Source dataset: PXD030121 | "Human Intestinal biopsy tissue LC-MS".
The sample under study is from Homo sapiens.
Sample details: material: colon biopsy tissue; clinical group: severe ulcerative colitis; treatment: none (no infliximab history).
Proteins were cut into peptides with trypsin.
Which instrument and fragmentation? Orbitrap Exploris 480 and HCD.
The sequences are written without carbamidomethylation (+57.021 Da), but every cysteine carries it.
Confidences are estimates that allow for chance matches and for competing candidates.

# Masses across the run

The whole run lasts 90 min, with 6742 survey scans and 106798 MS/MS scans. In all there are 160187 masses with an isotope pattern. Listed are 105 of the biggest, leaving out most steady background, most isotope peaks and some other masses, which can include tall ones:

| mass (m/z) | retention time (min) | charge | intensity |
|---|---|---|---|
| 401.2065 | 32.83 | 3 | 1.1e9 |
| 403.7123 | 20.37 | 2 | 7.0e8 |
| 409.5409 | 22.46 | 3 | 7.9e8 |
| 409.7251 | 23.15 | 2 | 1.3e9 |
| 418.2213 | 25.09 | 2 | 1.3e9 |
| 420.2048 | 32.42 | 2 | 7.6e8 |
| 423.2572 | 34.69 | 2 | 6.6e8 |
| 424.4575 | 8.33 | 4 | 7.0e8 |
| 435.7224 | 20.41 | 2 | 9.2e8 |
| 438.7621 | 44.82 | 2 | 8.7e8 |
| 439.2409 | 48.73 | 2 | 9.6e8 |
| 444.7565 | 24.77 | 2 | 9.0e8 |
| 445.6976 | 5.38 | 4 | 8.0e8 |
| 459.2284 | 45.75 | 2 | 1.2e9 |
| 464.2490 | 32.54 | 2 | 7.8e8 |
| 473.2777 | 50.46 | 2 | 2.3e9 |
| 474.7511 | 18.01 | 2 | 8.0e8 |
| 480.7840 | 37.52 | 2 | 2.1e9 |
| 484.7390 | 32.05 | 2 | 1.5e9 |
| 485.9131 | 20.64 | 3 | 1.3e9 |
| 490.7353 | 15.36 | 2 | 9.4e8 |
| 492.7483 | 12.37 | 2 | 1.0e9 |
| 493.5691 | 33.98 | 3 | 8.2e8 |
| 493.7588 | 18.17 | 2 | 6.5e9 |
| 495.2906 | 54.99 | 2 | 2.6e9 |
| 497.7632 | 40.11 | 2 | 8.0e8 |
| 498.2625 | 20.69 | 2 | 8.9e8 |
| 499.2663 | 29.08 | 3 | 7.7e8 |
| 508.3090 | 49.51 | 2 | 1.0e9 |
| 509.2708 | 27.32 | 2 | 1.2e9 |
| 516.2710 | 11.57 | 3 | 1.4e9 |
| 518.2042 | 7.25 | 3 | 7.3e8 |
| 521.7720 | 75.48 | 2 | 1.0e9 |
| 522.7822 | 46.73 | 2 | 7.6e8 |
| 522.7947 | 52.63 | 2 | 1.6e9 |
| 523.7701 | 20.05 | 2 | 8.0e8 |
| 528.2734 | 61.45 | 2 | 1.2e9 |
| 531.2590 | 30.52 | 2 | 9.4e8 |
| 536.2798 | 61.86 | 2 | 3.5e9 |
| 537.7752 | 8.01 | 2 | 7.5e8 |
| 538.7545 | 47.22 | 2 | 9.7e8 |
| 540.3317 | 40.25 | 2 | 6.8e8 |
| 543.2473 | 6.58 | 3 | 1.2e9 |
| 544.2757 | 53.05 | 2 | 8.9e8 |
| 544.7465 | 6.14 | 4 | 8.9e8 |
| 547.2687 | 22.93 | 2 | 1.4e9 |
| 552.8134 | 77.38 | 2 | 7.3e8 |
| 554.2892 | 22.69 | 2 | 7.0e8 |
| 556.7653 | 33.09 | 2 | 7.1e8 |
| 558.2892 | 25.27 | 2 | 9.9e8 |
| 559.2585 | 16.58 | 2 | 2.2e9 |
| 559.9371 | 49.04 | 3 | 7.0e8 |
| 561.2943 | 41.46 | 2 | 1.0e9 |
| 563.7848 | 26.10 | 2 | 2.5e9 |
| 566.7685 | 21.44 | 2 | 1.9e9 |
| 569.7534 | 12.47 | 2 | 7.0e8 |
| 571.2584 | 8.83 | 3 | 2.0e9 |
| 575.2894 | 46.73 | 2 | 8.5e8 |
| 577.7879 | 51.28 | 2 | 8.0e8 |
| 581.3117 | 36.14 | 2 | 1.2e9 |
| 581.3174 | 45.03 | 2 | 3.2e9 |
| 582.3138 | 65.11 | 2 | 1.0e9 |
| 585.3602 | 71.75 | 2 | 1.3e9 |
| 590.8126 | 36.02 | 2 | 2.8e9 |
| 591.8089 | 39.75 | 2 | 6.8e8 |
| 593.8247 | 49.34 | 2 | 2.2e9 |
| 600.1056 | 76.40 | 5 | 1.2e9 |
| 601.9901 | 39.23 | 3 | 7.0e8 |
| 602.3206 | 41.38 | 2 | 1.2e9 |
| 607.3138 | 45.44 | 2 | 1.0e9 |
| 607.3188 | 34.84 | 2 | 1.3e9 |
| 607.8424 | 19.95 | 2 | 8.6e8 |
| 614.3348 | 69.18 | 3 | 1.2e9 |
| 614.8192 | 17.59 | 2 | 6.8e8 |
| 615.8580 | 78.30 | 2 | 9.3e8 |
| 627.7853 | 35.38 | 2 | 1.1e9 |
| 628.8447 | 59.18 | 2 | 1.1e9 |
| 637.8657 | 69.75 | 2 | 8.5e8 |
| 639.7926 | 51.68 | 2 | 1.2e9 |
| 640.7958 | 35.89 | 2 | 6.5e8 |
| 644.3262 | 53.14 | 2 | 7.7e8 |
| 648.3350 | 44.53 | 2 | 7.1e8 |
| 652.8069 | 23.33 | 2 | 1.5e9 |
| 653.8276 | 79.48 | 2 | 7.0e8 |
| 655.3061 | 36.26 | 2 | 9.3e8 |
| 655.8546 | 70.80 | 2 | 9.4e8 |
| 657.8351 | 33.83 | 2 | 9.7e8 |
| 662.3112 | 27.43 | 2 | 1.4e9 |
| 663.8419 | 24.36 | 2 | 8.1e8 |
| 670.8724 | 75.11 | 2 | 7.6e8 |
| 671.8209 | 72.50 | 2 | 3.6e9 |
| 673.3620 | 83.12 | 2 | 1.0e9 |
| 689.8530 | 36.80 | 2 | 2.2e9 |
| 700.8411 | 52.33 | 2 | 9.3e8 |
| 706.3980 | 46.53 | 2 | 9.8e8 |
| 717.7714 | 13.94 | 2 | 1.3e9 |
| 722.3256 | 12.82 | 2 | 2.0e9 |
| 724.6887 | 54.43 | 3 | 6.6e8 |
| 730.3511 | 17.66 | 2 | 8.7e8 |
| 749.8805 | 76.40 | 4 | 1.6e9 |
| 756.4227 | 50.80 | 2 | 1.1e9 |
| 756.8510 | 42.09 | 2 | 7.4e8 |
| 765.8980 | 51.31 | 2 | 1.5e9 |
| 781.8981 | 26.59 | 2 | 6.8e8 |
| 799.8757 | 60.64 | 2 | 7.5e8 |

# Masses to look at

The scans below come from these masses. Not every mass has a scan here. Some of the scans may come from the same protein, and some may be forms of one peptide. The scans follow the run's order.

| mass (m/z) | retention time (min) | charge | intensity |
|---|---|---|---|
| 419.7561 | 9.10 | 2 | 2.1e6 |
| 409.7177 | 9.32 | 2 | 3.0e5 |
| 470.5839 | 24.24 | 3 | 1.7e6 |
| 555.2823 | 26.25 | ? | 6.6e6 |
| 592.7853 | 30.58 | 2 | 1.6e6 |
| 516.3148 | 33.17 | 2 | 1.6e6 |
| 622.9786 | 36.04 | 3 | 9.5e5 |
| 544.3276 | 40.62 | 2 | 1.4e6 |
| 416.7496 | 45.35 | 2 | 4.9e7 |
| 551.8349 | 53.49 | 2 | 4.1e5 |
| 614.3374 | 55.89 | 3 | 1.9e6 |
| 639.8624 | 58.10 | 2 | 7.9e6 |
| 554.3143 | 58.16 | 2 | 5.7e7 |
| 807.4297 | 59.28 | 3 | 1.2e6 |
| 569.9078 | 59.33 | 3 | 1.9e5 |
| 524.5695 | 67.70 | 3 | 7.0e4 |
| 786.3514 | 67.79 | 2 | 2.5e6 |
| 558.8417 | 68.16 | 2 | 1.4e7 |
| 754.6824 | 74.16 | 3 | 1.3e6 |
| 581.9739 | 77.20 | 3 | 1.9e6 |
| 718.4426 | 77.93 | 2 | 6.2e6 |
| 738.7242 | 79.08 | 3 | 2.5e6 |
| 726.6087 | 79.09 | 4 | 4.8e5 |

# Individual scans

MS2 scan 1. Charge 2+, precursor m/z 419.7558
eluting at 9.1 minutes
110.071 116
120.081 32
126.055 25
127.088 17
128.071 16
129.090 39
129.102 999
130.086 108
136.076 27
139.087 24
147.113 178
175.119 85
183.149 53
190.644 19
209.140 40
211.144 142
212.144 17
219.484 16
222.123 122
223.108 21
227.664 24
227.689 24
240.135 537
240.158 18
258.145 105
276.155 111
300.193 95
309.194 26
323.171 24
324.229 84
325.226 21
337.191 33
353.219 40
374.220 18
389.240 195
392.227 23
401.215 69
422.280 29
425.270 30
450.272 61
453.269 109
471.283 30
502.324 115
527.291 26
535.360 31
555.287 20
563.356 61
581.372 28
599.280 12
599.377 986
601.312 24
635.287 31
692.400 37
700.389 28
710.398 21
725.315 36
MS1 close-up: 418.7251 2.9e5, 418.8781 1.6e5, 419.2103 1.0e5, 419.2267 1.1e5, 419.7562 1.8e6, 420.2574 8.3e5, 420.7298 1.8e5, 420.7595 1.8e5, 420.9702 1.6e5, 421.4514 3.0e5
Candidates: no reliable match

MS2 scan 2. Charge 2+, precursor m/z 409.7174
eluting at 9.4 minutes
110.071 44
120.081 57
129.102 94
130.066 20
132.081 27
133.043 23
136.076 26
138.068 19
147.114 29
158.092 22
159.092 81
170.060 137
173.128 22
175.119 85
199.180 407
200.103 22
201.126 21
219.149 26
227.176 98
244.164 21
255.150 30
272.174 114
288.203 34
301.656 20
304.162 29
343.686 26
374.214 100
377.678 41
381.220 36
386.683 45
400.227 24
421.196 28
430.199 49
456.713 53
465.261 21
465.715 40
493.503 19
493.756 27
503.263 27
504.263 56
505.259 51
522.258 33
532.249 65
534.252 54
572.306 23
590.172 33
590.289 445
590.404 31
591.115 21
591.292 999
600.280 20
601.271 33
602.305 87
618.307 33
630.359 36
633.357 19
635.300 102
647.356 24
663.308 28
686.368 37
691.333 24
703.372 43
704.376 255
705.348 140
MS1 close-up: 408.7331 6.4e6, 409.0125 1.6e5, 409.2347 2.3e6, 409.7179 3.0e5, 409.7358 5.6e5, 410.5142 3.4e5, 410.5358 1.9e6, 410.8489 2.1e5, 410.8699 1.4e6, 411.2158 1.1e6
Candidates:
  LSNDEIK | weak, 45%
  LSQDDIK | weak, 40%
Source protein: Disheveled-associated activator of morphogenesis 1 (DAAM1, Q9Y4D1), if the peptide is right
Marked peaks under the best match: 147.114 y1, 504.263 y4, 618.307 y5, 705.348 y6, 201.126 b2, 430.199 b4, 129.102 y1-H2O, 173.128 a2

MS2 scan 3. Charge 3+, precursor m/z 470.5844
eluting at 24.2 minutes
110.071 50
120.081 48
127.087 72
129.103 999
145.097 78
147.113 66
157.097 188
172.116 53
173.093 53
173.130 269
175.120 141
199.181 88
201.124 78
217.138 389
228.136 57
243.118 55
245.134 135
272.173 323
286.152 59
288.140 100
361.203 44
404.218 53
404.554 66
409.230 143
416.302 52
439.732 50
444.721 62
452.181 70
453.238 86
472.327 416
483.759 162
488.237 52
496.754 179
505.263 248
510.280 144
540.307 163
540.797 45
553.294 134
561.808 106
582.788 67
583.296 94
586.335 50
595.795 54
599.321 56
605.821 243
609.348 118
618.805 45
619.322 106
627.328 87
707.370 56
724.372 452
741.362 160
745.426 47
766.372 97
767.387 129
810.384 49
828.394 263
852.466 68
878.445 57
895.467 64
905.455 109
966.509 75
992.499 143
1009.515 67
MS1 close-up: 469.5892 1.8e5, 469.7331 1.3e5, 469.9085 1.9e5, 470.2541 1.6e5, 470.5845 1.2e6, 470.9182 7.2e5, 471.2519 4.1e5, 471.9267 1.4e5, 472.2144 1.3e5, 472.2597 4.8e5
Candidates:
  GVMINK[Carbamyl]DVTHPR | strong, 85%
  none of these | very weak, 15%
Source protein: T-complex protein 1 subunit gamma (CCT3, P49368)
Marked peaks: 175.120 y1, 272.173 y2, 409.230 y3, 510.280 y4, 609.348 y5, 724.372 y6, 895.467 y7, 1009.515 y8, 505.263 y8^2, 561.808 y9^2, 627.328 y10^2, 157.097 b2, 288.140 b3, 878.445 y7-NH3, 439.732 y7-NH3^2, 992.499 y8-NH3, 496.754 y8-NH3^2, 553.294 y9-NH3^2, 618.805 y10-NH3^2, 129.103 a2, 173.130 internal VT-CO, 201.124 internal VT, 217.138 internal MI-CO, 228.136 internal IN, 245.134 internal MI, 286.152 internal NK[Carbamyl], 110.071 imm(H)

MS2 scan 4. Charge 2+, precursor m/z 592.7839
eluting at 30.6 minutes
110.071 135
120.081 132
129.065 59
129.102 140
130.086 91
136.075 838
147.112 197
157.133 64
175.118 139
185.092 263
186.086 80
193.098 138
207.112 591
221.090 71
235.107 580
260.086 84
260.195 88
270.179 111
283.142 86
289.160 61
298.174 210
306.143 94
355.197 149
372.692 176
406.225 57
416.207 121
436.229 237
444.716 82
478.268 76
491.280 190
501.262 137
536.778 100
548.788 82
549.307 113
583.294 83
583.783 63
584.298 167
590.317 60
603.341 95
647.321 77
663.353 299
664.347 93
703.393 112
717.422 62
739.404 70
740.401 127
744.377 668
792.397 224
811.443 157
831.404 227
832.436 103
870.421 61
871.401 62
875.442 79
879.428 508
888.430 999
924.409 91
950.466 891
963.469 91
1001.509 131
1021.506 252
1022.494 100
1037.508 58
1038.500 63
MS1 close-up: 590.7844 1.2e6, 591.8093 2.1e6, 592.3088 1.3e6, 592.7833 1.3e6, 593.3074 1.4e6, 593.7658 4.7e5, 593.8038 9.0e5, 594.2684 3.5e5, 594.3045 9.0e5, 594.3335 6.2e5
Candidates:
  YAASENIFNR | very strong, 99%
Source protein: Serine/threonine-protein phosphatase 4 regulatory subunit 1 (PPP4R1, Q8TF05)
Marked peaks: 175.118 y1, 289.160 y2, 436.229 y3, 549.307 y4, 663.353 y5, 792.397 y6, 879.428 y7, 950.466 y8, 1021.506 y9, 235.107 b2, 306.143 b3, 207.112 a2, 583.783 prec-H2O^2, 120.081 imm(F), 136.075 imm(Y)

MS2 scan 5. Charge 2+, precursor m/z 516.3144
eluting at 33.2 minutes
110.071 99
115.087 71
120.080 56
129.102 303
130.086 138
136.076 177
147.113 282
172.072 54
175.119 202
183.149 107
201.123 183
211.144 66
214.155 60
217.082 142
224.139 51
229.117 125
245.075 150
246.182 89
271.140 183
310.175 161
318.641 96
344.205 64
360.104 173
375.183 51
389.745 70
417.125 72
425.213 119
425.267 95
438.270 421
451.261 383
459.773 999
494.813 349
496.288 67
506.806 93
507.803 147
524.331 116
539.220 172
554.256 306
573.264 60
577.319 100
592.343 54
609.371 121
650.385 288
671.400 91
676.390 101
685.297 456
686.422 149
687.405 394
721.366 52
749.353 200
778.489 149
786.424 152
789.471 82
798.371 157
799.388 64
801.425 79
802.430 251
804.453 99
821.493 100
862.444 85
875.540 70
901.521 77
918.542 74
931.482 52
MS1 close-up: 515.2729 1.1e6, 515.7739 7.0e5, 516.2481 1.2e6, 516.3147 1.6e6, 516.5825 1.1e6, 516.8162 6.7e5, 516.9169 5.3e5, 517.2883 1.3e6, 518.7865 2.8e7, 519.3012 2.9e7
Candidates:
  LPK[Carbamyl]GAVLYK | moderate, 70%
  [Carbamyl]-LPKGAVLYK | very weak, 15%
  none of these | very weak, 15%
Source protein: Large ribosomal subunit protein bL27m (MRPL27, Q9P0M9)
Marked peaks under the best match: 147.113 y1, 310.175 y2, 650.385 y6, 821.493 y7, 918.542 y8, 459.773 y8^2, 211.144 b2, 609.371 b6, 129.102 y1-H2O, 130.086 y1-NH3, 804.453 y7-NH3, 901.521 y8-NH3, 451.261 y8-NH3^2, 592.343 b6-NH3, 183.149 a2, 507.803 prec-NH3^2, 496.288 internal PK[Carbamyl]GAV, 136.076 imm(Y)

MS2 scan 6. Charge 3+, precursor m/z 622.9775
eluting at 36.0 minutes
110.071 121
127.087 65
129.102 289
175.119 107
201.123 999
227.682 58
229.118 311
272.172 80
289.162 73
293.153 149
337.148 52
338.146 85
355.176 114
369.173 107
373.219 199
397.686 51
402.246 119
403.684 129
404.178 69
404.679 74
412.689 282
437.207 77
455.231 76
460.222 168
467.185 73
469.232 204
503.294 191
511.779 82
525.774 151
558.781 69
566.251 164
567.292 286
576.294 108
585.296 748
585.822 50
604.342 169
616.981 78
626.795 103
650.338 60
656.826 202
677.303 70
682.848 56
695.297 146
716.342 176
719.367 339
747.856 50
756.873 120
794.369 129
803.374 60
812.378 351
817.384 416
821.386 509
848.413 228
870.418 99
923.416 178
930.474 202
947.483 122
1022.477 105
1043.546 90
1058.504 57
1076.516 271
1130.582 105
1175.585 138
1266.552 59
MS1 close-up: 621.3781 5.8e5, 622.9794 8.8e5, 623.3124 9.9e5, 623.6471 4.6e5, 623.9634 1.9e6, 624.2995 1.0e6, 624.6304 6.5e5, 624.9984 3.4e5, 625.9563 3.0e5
Candidates:
  KMENPHSLLTMPDTPR | very strong, 99%
Source protein: SLAM family member 7 (SLAMF7, Q9NQ25)
Marked peaks: 175.119 y1, 272.172 y2, 373.219 y3, 585.296 y5, 293.153 y5^2, 716.342 y6, 817.384 y7, 930.474 y8, 1043.546 y9, 1130.582 y10, 682.848 y12^2, 369.173 b6^2, 412.689 b7^2, 469.232 b8^2, 525.774 b9^2, 576.294 b10^2, 747.856 b13^2, 567.292 y5-H2O, 403.684 b7-H2O^2, 404.178 b7-NH3^2, 460.222 b8-H2O^2, 616.981 prec-H2O^3, 110.071 imm(H)

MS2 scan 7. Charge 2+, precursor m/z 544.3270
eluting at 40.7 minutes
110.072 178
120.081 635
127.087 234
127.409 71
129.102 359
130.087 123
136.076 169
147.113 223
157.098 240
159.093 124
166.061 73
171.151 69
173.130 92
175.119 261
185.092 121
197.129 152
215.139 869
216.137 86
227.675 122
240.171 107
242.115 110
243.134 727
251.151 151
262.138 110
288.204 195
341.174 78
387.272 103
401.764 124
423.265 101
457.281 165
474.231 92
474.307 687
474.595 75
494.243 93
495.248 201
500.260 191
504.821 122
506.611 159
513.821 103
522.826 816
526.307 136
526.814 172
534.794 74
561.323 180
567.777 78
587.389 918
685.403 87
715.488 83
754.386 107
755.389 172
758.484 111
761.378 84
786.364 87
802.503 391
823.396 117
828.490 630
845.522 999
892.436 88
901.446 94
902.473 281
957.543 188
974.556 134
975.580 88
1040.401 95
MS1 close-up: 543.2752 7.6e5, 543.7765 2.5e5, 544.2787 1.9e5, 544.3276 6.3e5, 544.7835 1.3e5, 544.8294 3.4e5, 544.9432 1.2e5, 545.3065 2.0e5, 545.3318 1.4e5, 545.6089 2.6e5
Candidates:
  LESK[Carbamyl]LSVIR | strong, 90%
Source protein: Interleukin-18 (IL18, Q14116)
Marked peaks: 175.119 y1, 288.204 y2, 387.272 y3, 474.307 y4, 587.389 y5, 758.484 y6, 845.522 y7, 423.265 y7^2, 974.556 y8, 243.134 b2, 457.281 y4-NH3, 828.490 y7-NH3, 957.543 y8-NH3, 215.139 a2

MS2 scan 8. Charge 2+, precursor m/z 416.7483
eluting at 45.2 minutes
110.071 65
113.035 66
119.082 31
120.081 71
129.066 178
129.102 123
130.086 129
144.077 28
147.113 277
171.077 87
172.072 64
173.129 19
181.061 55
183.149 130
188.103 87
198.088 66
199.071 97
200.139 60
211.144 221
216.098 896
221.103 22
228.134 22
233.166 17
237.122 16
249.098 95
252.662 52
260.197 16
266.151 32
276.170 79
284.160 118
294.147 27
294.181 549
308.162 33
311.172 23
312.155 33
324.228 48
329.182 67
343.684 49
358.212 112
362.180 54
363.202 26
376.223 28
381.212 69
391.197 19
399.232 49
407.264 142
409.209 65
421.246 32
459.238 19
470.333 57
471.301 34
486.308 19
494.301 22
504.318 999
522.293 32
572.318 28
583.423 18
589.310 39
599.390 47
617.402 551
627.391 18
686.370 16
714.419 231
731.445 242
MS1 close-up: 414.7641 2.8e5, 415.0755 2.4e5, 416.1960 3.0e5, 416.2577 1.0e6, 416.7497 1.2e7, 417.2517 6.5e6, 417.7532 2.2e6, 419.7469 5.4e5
Candidates:
  TNLPIFK | very strong, 99%
Source protein: Sorting nexin-3 (SNX3, O60493) (or a close relative)
Marked peaks: 147.113 y1, 294.181 y2, 407.264 y3, 504.318 y4, 252.662 y4^2, 617.402 y5, 731.445 y6, 216.098 b2, 329.182 b3, 129.102 y1-H2O, 130.086 y1-NH3, 276.170 y2-H2O, 486.308 y4-H2O, 714.419 y6-NH3, 198.088 b2-H2O, 199.071 b2-NH3, 311.172 b3-H2O, 312.155 b3-NH3, 409.209 b4-NH3, 522.293 b5-NH3, 188.103 a2, 183.149 internal LP-CO, 200.139 internal NL-CO, 211.144 internal LP, 228.134 internal NL, 324.228 internal LPI, 358.212 internal PIF, 120.081 imm(F)

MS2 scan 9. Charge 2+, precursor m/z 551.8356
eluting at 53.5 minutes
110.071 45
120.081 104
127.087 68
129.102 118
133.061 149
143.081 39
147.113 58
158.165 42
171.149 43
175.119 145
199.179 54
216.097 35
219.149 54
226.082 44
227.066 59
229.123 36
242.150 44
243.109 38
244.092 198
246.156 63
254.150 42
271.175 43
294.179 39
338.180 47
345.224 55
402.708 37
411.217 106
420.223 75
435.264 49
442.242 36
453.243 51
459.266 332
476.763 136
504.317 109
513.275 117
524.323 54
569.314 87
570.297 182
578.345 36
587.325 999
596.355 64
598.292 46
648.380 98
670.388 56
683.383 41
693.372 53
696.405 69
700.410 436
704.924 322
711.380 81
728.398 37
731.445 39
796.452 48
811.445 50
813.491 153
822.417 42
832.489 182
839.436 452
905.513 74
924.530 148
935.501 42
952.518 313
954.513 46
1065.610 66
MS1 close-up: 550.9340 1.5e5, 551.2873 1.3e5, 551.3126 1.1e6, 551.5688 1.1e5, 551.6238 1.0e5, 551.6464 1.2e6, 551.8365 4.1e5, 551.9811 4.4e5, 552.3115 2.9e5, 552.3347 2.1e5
Candidates:
  VK[Carbamyl]TNLPIFK | very weak, 35%
  [Carbamyl]-VKTNLPIFK | very weak, 5%
  none of these | weak, 60%
Source protein: Sorting nexin-3 (SNX3, O60493), if the peptide is right
Marked peaks under the best match: 147.113 y1, 294.179 y2, 504.317 y4, 731.445 y6, 832.489 y7, 271.175 b2, 696.405 b6, 129.102 y1-H2O, 254.150 b2-NH3, 120.081 imm(F)

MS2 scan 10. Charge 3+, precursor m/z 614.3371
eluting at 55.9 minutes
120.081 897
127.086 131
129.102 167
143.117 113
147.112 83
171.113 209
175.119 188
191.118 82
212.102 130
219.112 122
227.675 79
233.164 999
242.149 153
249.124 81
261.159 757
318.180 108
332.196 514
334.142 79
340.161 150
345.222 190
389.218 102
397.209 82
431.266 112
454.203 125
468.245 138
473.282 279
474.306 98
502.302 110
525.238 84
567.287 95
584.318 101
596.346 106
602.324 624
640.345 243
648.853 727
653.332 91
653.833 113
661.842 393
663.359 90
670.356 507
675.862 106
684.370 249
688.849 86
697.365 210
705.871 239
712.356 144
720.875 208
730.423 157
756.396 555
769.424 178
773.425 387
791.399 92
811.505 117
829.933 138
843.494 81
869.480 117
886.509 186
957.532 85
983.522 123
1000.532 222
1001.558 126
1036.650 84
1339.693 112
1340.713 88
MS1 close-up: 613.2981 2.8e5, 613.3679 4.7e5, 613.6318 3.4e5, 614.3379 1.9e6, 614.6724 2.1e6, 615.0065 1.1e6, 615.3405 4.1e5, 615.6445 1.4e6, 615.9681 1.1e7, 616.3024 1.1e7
Candidates:
  LFAVAPNQNLK[Carbamyl]EQGLR | strong, 90%
Source protein: Collagen alpha-2(VI) chain (COL6A2, P12110)
Marked peaks: 175.119 y1, 345.222 y3, 473.282 y4, 602.324 y5, 773.425 y6, 886.509 y7, 1339.693 y11, 670.356 y11^2, 705.871 y12^2, 261.159 b2, 332.196 b3, 431.266 b4, 502.302 b5, 584.318 y5-H2O, 756.396 y6-NH3, 869.480 y7-NH3, 983.522 y8-NH3, 661.842 y11-NH3^2, 697.365 y12-NH3^2, 675.862 b12-H2O^2, 233.164 a2, 474.306 a5, 143.117 internal AV-CO, 171.113 internal AV, 191.118 internal FA-CO, 212.102 internal PN, 219.112 internal FA, 242.149 internal AVA, 318.180 internal FAV, 340.161 internal PNQ, 389.218 internal FAVA, 454.203 internal PNQN, 567.287 internal PNQNL, 120.081 imm(F)

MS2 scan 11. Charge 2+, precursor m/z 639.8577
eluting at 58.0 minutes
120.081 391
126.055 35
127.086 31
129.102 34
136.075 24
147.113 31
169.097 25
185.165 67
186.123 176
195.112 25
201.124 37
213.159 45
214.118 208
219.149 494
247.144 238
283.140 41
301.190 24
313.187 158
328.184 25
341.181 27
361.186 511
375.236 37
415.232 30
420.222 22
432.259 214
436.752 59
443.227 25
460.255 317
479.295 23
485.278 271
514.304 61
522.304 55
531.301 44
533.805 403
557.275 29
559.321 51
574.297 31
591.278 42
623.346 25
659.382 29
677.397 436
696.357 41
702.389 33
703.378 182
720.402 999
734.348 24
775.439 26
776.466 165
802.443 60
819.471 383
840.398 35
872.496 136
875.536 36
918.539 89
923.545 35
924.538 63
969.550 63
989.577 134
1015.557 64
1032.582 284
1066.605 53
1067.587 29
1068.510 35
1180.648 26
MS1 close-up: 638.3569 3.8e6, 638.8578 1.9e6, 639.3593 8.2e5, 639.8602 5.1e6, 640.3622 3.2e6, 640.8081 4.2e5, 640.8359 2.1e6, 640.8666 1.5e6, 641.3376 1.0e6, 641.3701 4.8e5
Candidates:
  FVNVVPTFGK[Carbamyl]K | strong, 90%
Source protein: Ubiquitin-like FUBI-ribosomal protein eS30 fusion protein (FAU, P62861)
Marked peaks: 147.113 y1, 375.236 y3, 522.304 y4, 623.346 y5, 720.402 y6, 819.471 y7, 918.539 y8, 1032.582 y9, 247.144 b2, 361.186 b3, 460.255 b4, 559.321 b5, 129.102 y1-H2O, 301.190 y2-NH3, 702.389 y6-H2O, 703.378 y6-NH3, 802.443 y7-NH3, 1015.557 y9-NH3, 443.227 b4-NH3, 219.149 a2, 432.259 a4, 186.123 internal VN-CO, 214.118 internal VN, 313.187 internal VNV, 574.297 internal PTFGK[Carbamyl], 120.081 imm(F)

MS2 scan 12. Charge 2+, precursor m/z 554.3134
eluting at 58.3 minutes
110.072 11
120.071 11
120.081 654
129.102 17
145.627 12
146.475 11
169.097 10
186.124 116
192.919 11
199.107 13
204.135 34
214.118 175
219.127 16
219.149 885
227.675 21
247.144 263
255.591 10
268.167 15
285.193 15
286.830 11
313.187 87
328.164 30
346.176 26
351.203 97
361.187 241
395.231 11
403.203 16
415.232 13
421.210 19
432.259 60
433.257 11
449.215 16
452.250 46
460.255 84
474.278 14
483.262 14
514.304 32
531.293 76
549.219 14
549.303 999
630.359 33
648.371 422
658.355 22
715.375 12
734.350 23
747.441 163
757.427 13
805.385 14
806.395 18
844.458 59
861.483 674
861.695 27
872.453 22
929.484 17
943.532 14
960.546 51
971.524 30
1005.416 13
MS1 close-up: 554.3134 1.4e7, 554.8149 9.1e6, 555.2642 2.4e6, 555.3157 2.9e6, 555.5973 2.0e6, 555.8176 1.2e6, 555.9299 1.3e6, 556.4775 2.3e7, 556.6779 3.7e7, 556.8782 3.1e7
Compared with scan 11, this peptide measures about 171.09 Da lighter. Recurring here: that scan's b2, b3 and b4. Shifted by that mass: that scan's y5 to 452.250 (y4 here), y6 to 549.303 (y5 here), y7 to 648.371 (y6 here), y8 to 747.441 (y7 here), y9 to 861.483 (y8 here).
Candidates:
  FVNVVPTFGK | very strong, 99%
Source protein: Ubiquitin-like FUBI-ribosomal protein eS30 fusion protein (FAU, P62861)
Marked peaks: 204.135 y2, 351.203 y3, 452.250 y4, 549.303 y5, 648.371 y6, 747.441 y7, 861.483 y8, 960.546 y9, 247.144 b2, 361.187 b3, 460.255 b4, 757.427 b7, 129.102 y1-H2O, 186.124 y2-H2O, 531.293 y5-H2O, 630.359 y6-H2O, 844.458 y8-NH3, 943.532 y9-NH3, 219.149 a2, 432.259 a4, 199.107 internal PT, 214.118 internal VN, 313.187 internal VNV, 328.164 internal PTF-H2O, 346.176 internal PTF, 120.081 imm(F)

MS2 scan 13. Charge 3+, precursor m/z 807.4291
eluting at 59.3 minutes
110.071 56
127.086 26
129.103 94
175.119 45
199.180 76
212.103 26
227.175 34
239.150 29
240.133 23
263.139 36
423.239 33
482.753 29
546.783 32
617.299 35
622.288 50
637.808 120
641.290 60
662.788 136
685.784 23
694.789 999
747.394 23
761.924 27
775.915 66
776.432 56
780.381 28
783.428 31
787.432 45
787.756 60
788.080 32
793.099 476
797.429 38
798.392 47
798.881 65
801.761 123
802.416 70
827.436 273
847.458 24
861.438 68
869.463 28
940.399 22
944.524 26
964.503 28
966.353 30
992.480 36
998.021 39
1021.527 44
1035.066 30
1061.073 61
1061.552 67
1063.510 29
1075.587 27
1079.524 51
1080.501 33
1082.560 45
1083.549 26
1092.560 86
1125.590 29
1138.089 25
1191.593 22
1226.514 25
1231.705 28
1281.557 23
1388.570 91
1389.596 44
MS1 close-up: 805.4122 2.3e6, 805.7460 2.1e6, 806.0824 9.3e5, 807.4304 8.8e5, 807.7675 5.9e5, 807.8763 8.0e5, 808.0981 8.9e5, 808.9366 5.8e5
Candidates:
  KQGLEQFINK[Carbamyl]VAGHPLAQNER | very weak, 25%
  K[Carbamyl]QGLEQFINKVAGHPLAQNER | very weak, 10%
  none of these | moderate, 65%
Source protein: Sorting nexin-3 (SNX3, O60493), if the peptide is right
Marked peaks under the best match: 175.119 y1, 617.299 y5, 827.436 y7, 964.503 y8, 482.753 y8^2, 1021.527 y9, 1092.560 y10, 546.783 y10^2, 1082.560 y19^2, 944.524 b8, 797.429 b14^2, 1138.089 y20-NH3^2, 239.150 b2-H2O, 240.133 b2-NH3, 801.761 prec-NH3^3, 110.071 imm(H)

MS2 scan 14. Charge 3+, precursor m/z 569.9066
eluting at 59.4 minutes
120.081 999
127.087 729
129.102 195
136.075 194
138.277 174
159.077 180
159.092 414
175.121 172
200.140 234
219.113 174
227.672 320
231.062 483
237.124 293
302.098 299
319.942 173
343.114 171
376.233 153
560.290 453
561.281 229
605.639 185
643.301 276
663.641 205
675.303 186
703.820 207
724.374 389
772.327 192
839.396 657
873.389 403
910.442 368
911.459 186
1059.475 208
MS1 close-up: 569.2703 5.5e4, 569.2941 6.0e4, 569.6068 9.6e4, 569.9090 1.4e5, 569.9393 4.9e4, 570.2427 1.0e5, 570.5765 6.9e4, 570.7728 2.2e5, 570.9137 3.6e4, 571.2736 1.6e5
Candidates:
  DDAFAEWTEMAHER | very strong, 99%
Source protein: Protein wntless homolog (WLS, Q5T9L3)
Marked peaks: 175.121 y1, 643.301 y5, 772.327 y6, 873.389 y7, 1059.475 y8, 703.820 y11^2, 231.062 b2, 302.098 b3, 120.081 imm(F), 159.092 imm(W)

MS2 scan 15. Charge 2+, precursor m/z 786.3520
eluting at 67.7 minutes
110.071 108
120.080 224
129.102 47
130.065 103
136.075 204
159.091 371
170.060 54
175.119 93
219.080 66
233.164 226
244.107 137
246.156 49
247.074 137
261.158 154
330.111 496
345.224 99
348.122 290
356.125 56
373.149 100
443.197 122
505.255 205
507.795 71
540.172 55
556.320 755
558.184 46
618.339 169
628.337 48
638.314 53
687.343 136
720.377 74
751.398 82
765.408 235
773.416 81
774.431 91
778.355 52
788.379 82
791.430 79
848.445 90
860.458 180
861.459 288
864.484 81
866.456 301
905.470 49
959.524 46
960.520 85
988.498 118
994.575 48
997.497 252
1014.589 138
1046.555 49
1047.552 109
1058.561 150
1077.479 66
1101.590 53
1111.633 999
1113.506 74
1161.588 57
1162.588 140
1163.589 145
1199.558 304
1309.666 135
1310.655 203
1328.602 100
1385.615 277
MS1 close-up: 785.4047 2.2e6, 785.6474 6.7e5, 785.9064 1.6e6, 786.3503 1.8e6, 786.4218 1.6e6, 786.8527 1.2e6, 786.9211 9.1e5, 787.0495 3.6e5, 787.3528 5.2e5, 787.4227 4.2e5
Candidates:
  WGESDMTFICVAR | very strong, 99%
Source protein: SLAM family member 7 (SLAMF7, Q9NQ25)
Marked peaks: 175.119 y1, 246.156 y2, 345.224 y3, 505.255 y4, 618.339 y5, 765.408 y6, 866.456 y7, 997.497 y8, 1199.558 y10, 1328.602 y11, 1385.615 y12, 244.107 b2, 373.149 b3, 848.445 y7-H2O, 330.111 internal DMT-H2O, 348.122 internal DMT, 120.080 imm(F), 159.091 imm(W)
Probable co-eluting peptide: FLFDSVSSQNVGLR (2+, m/z 784.90): 261.158 b2, 860.458 y8, 959.524 y9, 1046.555 y10, 1161.588 y11

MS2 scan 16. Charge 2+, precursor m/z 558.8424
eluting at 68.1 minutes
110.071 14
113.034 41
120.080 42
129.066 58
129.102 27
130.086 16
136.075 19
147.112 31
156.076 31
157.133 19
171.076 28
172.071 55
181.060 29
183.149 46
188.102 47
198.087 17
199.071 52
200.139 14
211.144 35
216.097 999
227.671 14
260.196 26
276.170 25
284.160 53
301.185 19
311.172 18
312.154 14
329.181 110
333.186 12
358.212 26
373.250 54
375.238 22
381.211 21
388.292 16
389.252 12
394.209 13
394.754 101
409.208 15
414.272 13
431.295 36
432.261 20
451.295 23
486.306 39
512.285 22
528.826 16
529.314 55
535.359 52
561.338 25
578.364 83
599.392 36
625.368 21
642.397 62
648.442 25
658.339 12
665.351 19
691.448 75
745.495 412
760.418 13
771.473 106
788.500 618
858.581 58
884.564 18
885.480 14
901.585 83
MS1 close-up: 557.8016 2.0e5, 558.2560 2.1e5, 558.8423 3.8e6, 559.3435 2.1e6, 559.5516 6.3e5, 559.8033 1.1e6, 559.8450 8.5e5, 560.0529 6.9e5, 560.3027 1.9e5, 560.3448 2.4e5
Compared with scan 8, this peptide measures about 284.19 Da heavier. The peaks in common include that scan's b2, b3 and y1. Shifted by that mass, divided by the ion's charge: scan 8's y2 to 578.364 (y4 here), y3 to 691.448 (y5 here), y4 to 788.500 (y6 here), y4^2 to 394.754 (y6^2 here), y5 to 901.585 (y7 here).
Candidates:
  TNLPIFK[Carbamyl]LK | strong, 90%
Source protein: Sorting nexin-3 (SNX3, O60493) (or a close relative)
Marked peaks: 147.112 y1, 260.196 y2, 431.295 y3, 578.364 y4, 691.448 y5, 788.500 y6, 394.754 y6^2, 901.585 y7, 451.295 y7^2, 216.097 b2, 329.181 b3, 129.102 y1-H2O, 130.086 y1-NH3, 414.272 y3-NH3, 561.338 y4-NH3, 771.473 y6-NH3, 884.564 y7-NH3, 198.087 b2-H2O, 199.071 b2-NH3, 311.172 b3-H2O, 312.154 b3-NH3, 409.208 b4-NH3, 188.102 a2, 301.185 a3, 183.149 internal LP-CO, 211.144 internal LP, 358.212 internal PIF, 432.261 internal IFK[Carbamyl], 529.314 internal PIFK[Carbamyl], 642.397 internal PIFK[Carbamyl]L, 120.080 imm(F)

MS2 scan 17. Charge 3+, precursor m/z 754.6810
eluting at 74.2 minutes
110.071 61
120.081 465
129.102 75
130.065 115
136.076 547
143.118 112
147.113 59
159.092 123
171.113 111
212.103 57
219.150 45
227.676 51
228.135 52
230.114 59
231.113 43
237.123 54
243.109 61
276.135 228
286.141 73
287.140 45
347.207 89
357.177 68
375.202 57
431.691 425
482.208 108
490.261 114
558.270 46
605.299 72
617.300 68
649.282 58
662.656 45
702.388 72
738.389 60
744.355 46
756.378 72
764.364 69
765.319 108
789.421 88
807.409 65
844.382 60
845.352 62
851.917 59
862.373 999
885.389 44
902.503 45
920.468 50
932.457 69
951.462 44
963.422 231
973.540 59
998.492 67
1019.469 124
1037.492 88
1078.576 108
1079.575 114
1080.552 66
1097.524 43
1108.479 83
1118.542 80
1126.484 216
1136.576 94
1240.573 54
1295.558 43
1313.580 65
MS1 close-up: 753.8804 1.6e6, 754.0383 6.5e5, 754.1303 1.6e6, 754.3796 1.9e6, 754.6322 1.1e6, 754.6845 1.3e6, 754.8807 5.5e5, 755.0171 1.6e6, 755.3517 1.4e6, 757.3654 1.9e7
Candidates:
  AGFVGGQFWSVYTPCDTQNK | very strong, 99%
Source protein: Dipeptidase 1 (DPEP1, P16444)
Marked peaks: 147.113 y1, 490.261 y4, 765.319 y6, 862.373 y7, 431.691 y7^2, 963.422 y8, 482.208 y8^2, 1126.484 y9, 276.135 b3, 375.202 b4, 617.300 b7, 764.364 b8, 1037.492 b10, 129.102 y1-H2O, 237.123 y4-NH3^2, 845.352 y7-NH3, 1108.479 y9-H2O, 1295.558 y11-NH3, 1019.469 b10-H2O, 1118.542 b11-H2O, 347.207 a4, 212.103 internal TQ-H2O, 230.114 internal TQ, 243.109 internal QN, 120.081 imm(F), 136.076 imm(Y), 159.092 imm(W)

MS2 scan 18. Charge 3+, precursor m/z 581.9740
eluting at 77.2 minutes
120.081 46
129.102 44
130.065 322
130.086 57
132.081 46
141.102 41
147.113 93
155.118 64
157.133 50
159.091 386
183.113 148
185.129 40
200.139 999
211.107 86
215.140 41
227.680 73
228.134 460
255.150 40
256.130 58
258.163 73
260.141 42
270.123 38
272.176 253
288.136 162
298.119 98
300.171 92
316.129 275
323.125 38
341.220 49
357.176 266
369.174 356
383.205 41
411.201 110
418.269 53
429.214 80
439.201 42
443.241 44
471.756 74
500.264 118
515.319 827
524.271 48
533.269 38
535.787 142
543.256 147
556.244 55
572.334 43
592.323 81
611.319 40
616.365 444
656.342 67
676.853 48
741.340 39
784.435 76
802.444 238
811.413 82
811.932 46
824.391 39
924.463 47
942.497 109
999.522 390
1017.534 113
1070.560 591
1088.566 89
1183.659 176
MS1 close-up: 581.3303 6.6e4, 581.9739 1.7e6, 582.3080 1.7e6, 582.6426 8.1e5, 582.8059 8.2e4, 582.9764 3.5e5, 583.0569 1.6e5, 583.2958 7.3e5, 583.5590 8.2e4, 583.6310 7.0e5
Candidates:
  NLEWIAGGTWTPSALK | very strong, 99%
Source protein: Collagen alpha-2(VI) chain (COL6A2, P12110)
Marked peaks: 147.113 y1, 418.269 y4, 515.319 y5, 258.163 y5^2, 616.365 y6, 802.444 y7, 1017.534 y10, 1088.566 y11, 228.134 b2, 357.176 b3, 543.256 b4, 656.342 b5, 129.102 y1-H2O, 130.086 y1-NH3, 300.171 y6-NH3^2, 784.435 y7-H2O, 443.241 y8-H2O^2, 942.497 y9-H2O, 471.756 y9-H2O^2, 999.522 y10-H2O, 500.264 y10-H2O^2, 1070.560 y11-H2O, 535.787 y11-H2O^2, 592.323 y12-H2O^2, 211.107 b2-NH3, 824.391 b8-NH3, 924.463 b9-H2O, 200.139 a2, 157.133 internal IA-CO, 185.129 internal IA, 256.130 internal PSA, 260.141 internal TW-CO, 270.123 internal TW-H2O, 288.136 internal TW, 298.119 internal EW-H2O, 316.129 internal EW, 411.201 internal LEW-H2O, 429.214 internal LEW, 159.091 imm(W)

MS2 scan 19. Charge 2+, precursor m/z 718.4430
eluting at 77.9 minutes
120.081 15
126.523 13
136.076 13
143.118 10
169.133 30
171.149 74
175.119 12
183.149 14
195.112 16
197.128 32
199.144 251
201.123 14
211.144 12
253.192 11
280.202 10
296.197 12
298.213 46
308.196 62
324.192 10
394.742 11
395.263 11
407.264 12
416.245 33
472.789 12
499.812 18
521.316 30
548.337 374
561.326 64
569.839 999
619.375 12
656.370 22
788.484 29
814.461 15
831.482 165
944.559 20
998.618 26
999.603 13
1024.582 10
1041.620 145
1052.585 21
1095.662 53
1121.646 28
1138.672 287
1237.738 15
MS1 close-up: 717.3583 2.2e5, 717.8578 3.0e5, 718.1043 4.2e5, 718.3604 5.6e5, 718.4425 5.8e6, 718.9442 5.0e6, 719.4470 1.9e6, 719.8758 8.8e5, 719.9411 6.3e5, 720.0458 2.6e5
Candidates:
  VVVPPLPGK[Carbamyl]AFLR | moderate, 75%
  none of these | very weak, 25%
Source protein: Sorting nexin-3 (SNX3, O60493), if the peptide is right
Marked peaks: 175.119 y1, 831.482 y7, 416.245 y7^2, 944.559 y8, 472.789 y8^2, 1041.620 y9, 521.316 y9^2, 1138.672 y10, 569.839 y10^2, 1237.738 y11, 619.375 y11^2, 199.144 b2, 298.213 b3, 395.263 b4, 814.461 y7-NH3, 1121.646 y10-NH3, 561.326 y10-NH3^2, 280.202 b3-H2O, 171.149 a2, 169.133 internal VP-CO, 183.149 internal PL-CO, 195.112 internal PP, 197.128 internal VP, 211.144 internal PL, 296.197 internal VVP, 308.196 internal PPL, 407.264 internal VPPL, 120.081 imm(F)

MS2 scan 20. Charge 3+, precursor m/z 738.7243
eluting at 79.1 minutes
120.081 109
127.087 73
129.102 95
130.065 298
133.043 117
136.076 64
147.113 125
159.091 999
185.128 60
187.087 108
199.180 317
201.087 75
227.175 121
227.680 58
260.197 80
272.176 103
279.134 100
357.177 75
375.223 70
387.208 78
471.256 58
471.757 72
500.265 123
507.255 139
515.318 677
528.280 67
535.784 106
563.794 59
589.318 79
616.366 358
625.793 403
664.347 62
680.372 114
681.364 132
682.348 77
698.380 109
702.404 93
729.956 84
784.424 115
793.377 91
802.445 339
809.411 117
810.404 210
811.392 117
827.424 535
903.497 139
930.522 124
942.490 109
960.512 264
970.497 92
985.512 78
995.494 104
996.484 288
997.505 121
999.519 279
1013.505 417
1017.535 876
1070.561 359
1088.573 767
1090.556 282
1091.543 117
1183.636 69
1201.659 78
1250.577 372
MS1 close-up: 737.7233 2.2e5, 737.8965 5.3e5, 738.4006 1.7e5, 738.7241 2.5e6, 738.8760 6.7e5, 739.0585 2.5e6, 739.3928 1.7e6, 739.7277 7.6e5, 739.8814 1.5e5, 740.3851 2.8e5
Against scan 18, this peptide measures about 470.25 Da heavier. Shared peaks include that scan's y1, y5, y6, y7, y10 and y11. Shifted by that mass: scan 18's b2 to 698.380 (b6 here), b3 to 827.424 (b7 here), b4 to 1013.505 (b8 here).
Candidates:
  EAVK[Carbamyl]NLEWIAGGTWTPSALK | moderate, 70%
  [Carbamyl]-EAVKNLEWIAGGTWTPSALK | very weak, 5%
  none of these | very weak, 25%
Source protein: Collagen alpha-2(VI) chain (COL6A2, P12110), if the peptide is right
Marked peaks under the best match: 147.113 y1, 260.197 y2, 515.318 y5, 616.366 y6, 802.445 y7, 903.497 y8, 960.512 y9, 1017.535 y10, 1088.573 y11, 1201.659 y12, 201.087 b2, 471.256 b4, 698.380 b6, 827.424 b7, 1013.505 b8, 507.255 b8^2, 563.794 b9^2, 129.102 y1-H2O, 471.757 y9-H2O^2, 999.519 y10-H2O, 500.265 y10-H2O^2, 1070.561 y11-H2O, 535.784 y11-H2O^2, 1183.636 y12-H2O, 680.372 b6-H2O, 809.411 b7-H2O, 810.404 b7-NH3, 995.494 b8-H2O, 996.484 b8-NH3, 985.512 a8, 185.128 internal IA, 357.177 internal NLE, 528.280 internal K[Carbamyl]NLE, 159.091 imm(W)

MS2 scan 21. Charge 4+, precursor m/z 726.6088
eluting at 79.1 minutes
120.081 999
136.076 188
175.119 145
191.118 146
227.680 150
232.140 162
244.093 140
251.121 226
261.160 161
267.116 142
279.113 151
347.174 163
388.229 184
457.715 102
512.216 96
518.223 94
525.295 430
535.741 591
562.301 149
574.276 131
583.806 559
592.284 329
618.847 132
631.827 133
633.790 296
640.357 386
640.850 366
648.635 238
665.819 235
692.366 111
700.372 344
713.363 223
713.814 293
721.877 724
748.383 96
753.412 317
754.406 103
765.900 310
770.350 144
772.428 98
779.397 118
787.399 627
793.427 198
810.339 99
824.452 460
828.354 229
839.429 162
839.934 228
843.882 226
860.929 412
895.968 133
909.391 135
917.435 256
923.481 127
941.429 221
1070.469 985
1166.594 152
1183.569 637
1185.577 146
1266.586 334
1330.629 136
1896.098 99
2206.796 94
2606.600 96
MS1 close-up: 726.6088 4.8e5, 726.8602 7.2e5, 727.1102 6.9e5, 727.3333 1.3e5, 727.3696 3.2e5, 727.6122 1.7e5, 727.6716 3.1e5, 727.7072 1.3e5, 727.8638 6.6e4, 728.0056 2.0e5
Candidates:
  DGTTHQTSLELFMYLNEVAGK[Carbamyl]HGVGR | strong, 90%
Source protein: Argininosuccinate synthase (ASS1, P00966)
Marked peaks: 175.119 y1, 232.140 y2, 388.229 y4, 525.295 y5, 753.412 y7, 824.452 y8, 1166.594 y11, 583.806 y11^2, 640.357 y12^2, 721.877 y13^2, 787.399 y14^2, 860.929 y15^2, 512.216 b5, 828.354 b8, 941.429 b9, 1070.469 b10, 535.741 b10^2, 1183.569 b11, 592.284 b11^2, 1330.629 b12, 665.819 b12^2, 631.827 y12-NH3^2, 713.363 y13-NH3^2, 810.339 b8-H2O, 917.435 b16-H2O^2, 244.093 internal NE, 261.160 internal LF, 120.081 imm(F), 136.076 imm(Y)

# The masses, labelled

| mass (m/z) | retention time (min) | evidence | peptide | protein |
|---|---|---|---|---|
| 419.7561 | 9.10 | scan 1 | not assigned | - |
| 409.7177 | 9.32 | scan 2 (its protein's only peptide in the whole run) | LSNDEIK (only a guess) | DAAM1, if the peptide is right (rests on one peptide) |
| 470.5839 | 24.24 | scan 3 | GVMINK[Carbamyl]DVTHPR | CCT3 |
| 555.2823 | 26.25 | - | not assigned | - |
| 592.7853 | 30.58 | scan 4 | YAASENIFNR | PPP4R1 |
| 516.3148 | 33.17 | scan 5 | LPK[Carbamyl]GAVLYK (site uncertain) | MRPL27 |
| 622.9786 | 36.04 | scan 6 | KMENPHSLLTMPDTPR | SLAMF7 |
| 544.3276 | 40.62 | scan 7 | LESK[Carbamyl]LSVIR | IL18 |
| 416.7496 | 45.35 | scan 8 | TNLPIFK | SNX3 (or a close relative) |
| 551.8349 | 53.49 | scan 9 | VK[Carbamyl]TNLPIFK (only a guess) | SNX3, if the peptide is right |
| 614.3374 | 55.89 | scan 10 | LFAVAPNQNLK[Carbamyl]EQGLR | COL6A2 |
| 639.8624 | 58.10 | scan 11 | FVNVVPTFGK[Carbamyl]K | FAU |
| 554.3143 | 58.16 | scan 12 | FVNVVPTFGK | FAU |
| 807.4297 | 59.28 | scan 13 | KQGLEQFINK[Carbamyl]VAGHPLAQNER (only a guess) | SNX3, if the peptide is right |
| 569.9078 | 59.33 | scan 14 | DDAFAEWTEMAHER | WLS |
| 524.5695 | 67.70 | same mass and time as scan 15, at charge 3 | WGESDMTFICVAR | SLAMF7 |
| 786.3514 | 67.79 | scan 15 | WGESDMTFICVAR | SLAMF7 |
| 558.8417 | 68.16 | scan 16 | TNLPIFK[Carbamyl]LK | SNX3 (or a close relative) |
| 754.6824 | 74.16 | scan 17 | AGFVGGQFWSVYTPCDTQNK | DPEP1 |
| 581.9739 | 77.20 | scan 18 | NLEWIAGGTWTPSALK | COL6A2 |
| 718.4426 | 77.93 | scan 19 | VVVPPLPGK[Carbamyl]AFLR (uncertain) | SNX3, if the peptide is right |
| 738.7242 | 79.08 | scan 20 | EAVK[Carbamyl]NLEWIAGGTWTPSALK (uncertain) | COL6A2, if the peptide is right |
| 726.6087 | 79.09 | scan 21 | DGTTHQTSLELFMYLNEVAGK[Carbamyl]HGVGR | ASS1 |

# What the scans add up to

- Scans 6 and 15: 2 peptides of SLAM family member 7 (SLAMF7, Q9NQ25). These scans cover residues 186-198 and 312-327 of its 335 residues.
- Scans 8 and 16: 2 peptides of Sorting nexin-3 (SNX3, O60493). These scans cover residues 55-63 of its 162 residues. Each could also come from a close relative. Scans 9, 13 and 19 may belong here too.
- Scans 10 and 18: 2 peptides of Collagen alpha-2(VI) chain (COL6A2, P12110). These scans cover residues 187-202 and 693-708 of its 1019 residues. Scan 20 may belong here too.
- Scans 11 and 12: 2 peptides of Ubiquitin-like FUBI-ribosomal protein eS30 fusion protein (FAU, P62861). These scans cover residues 116-126 of its 133 residues.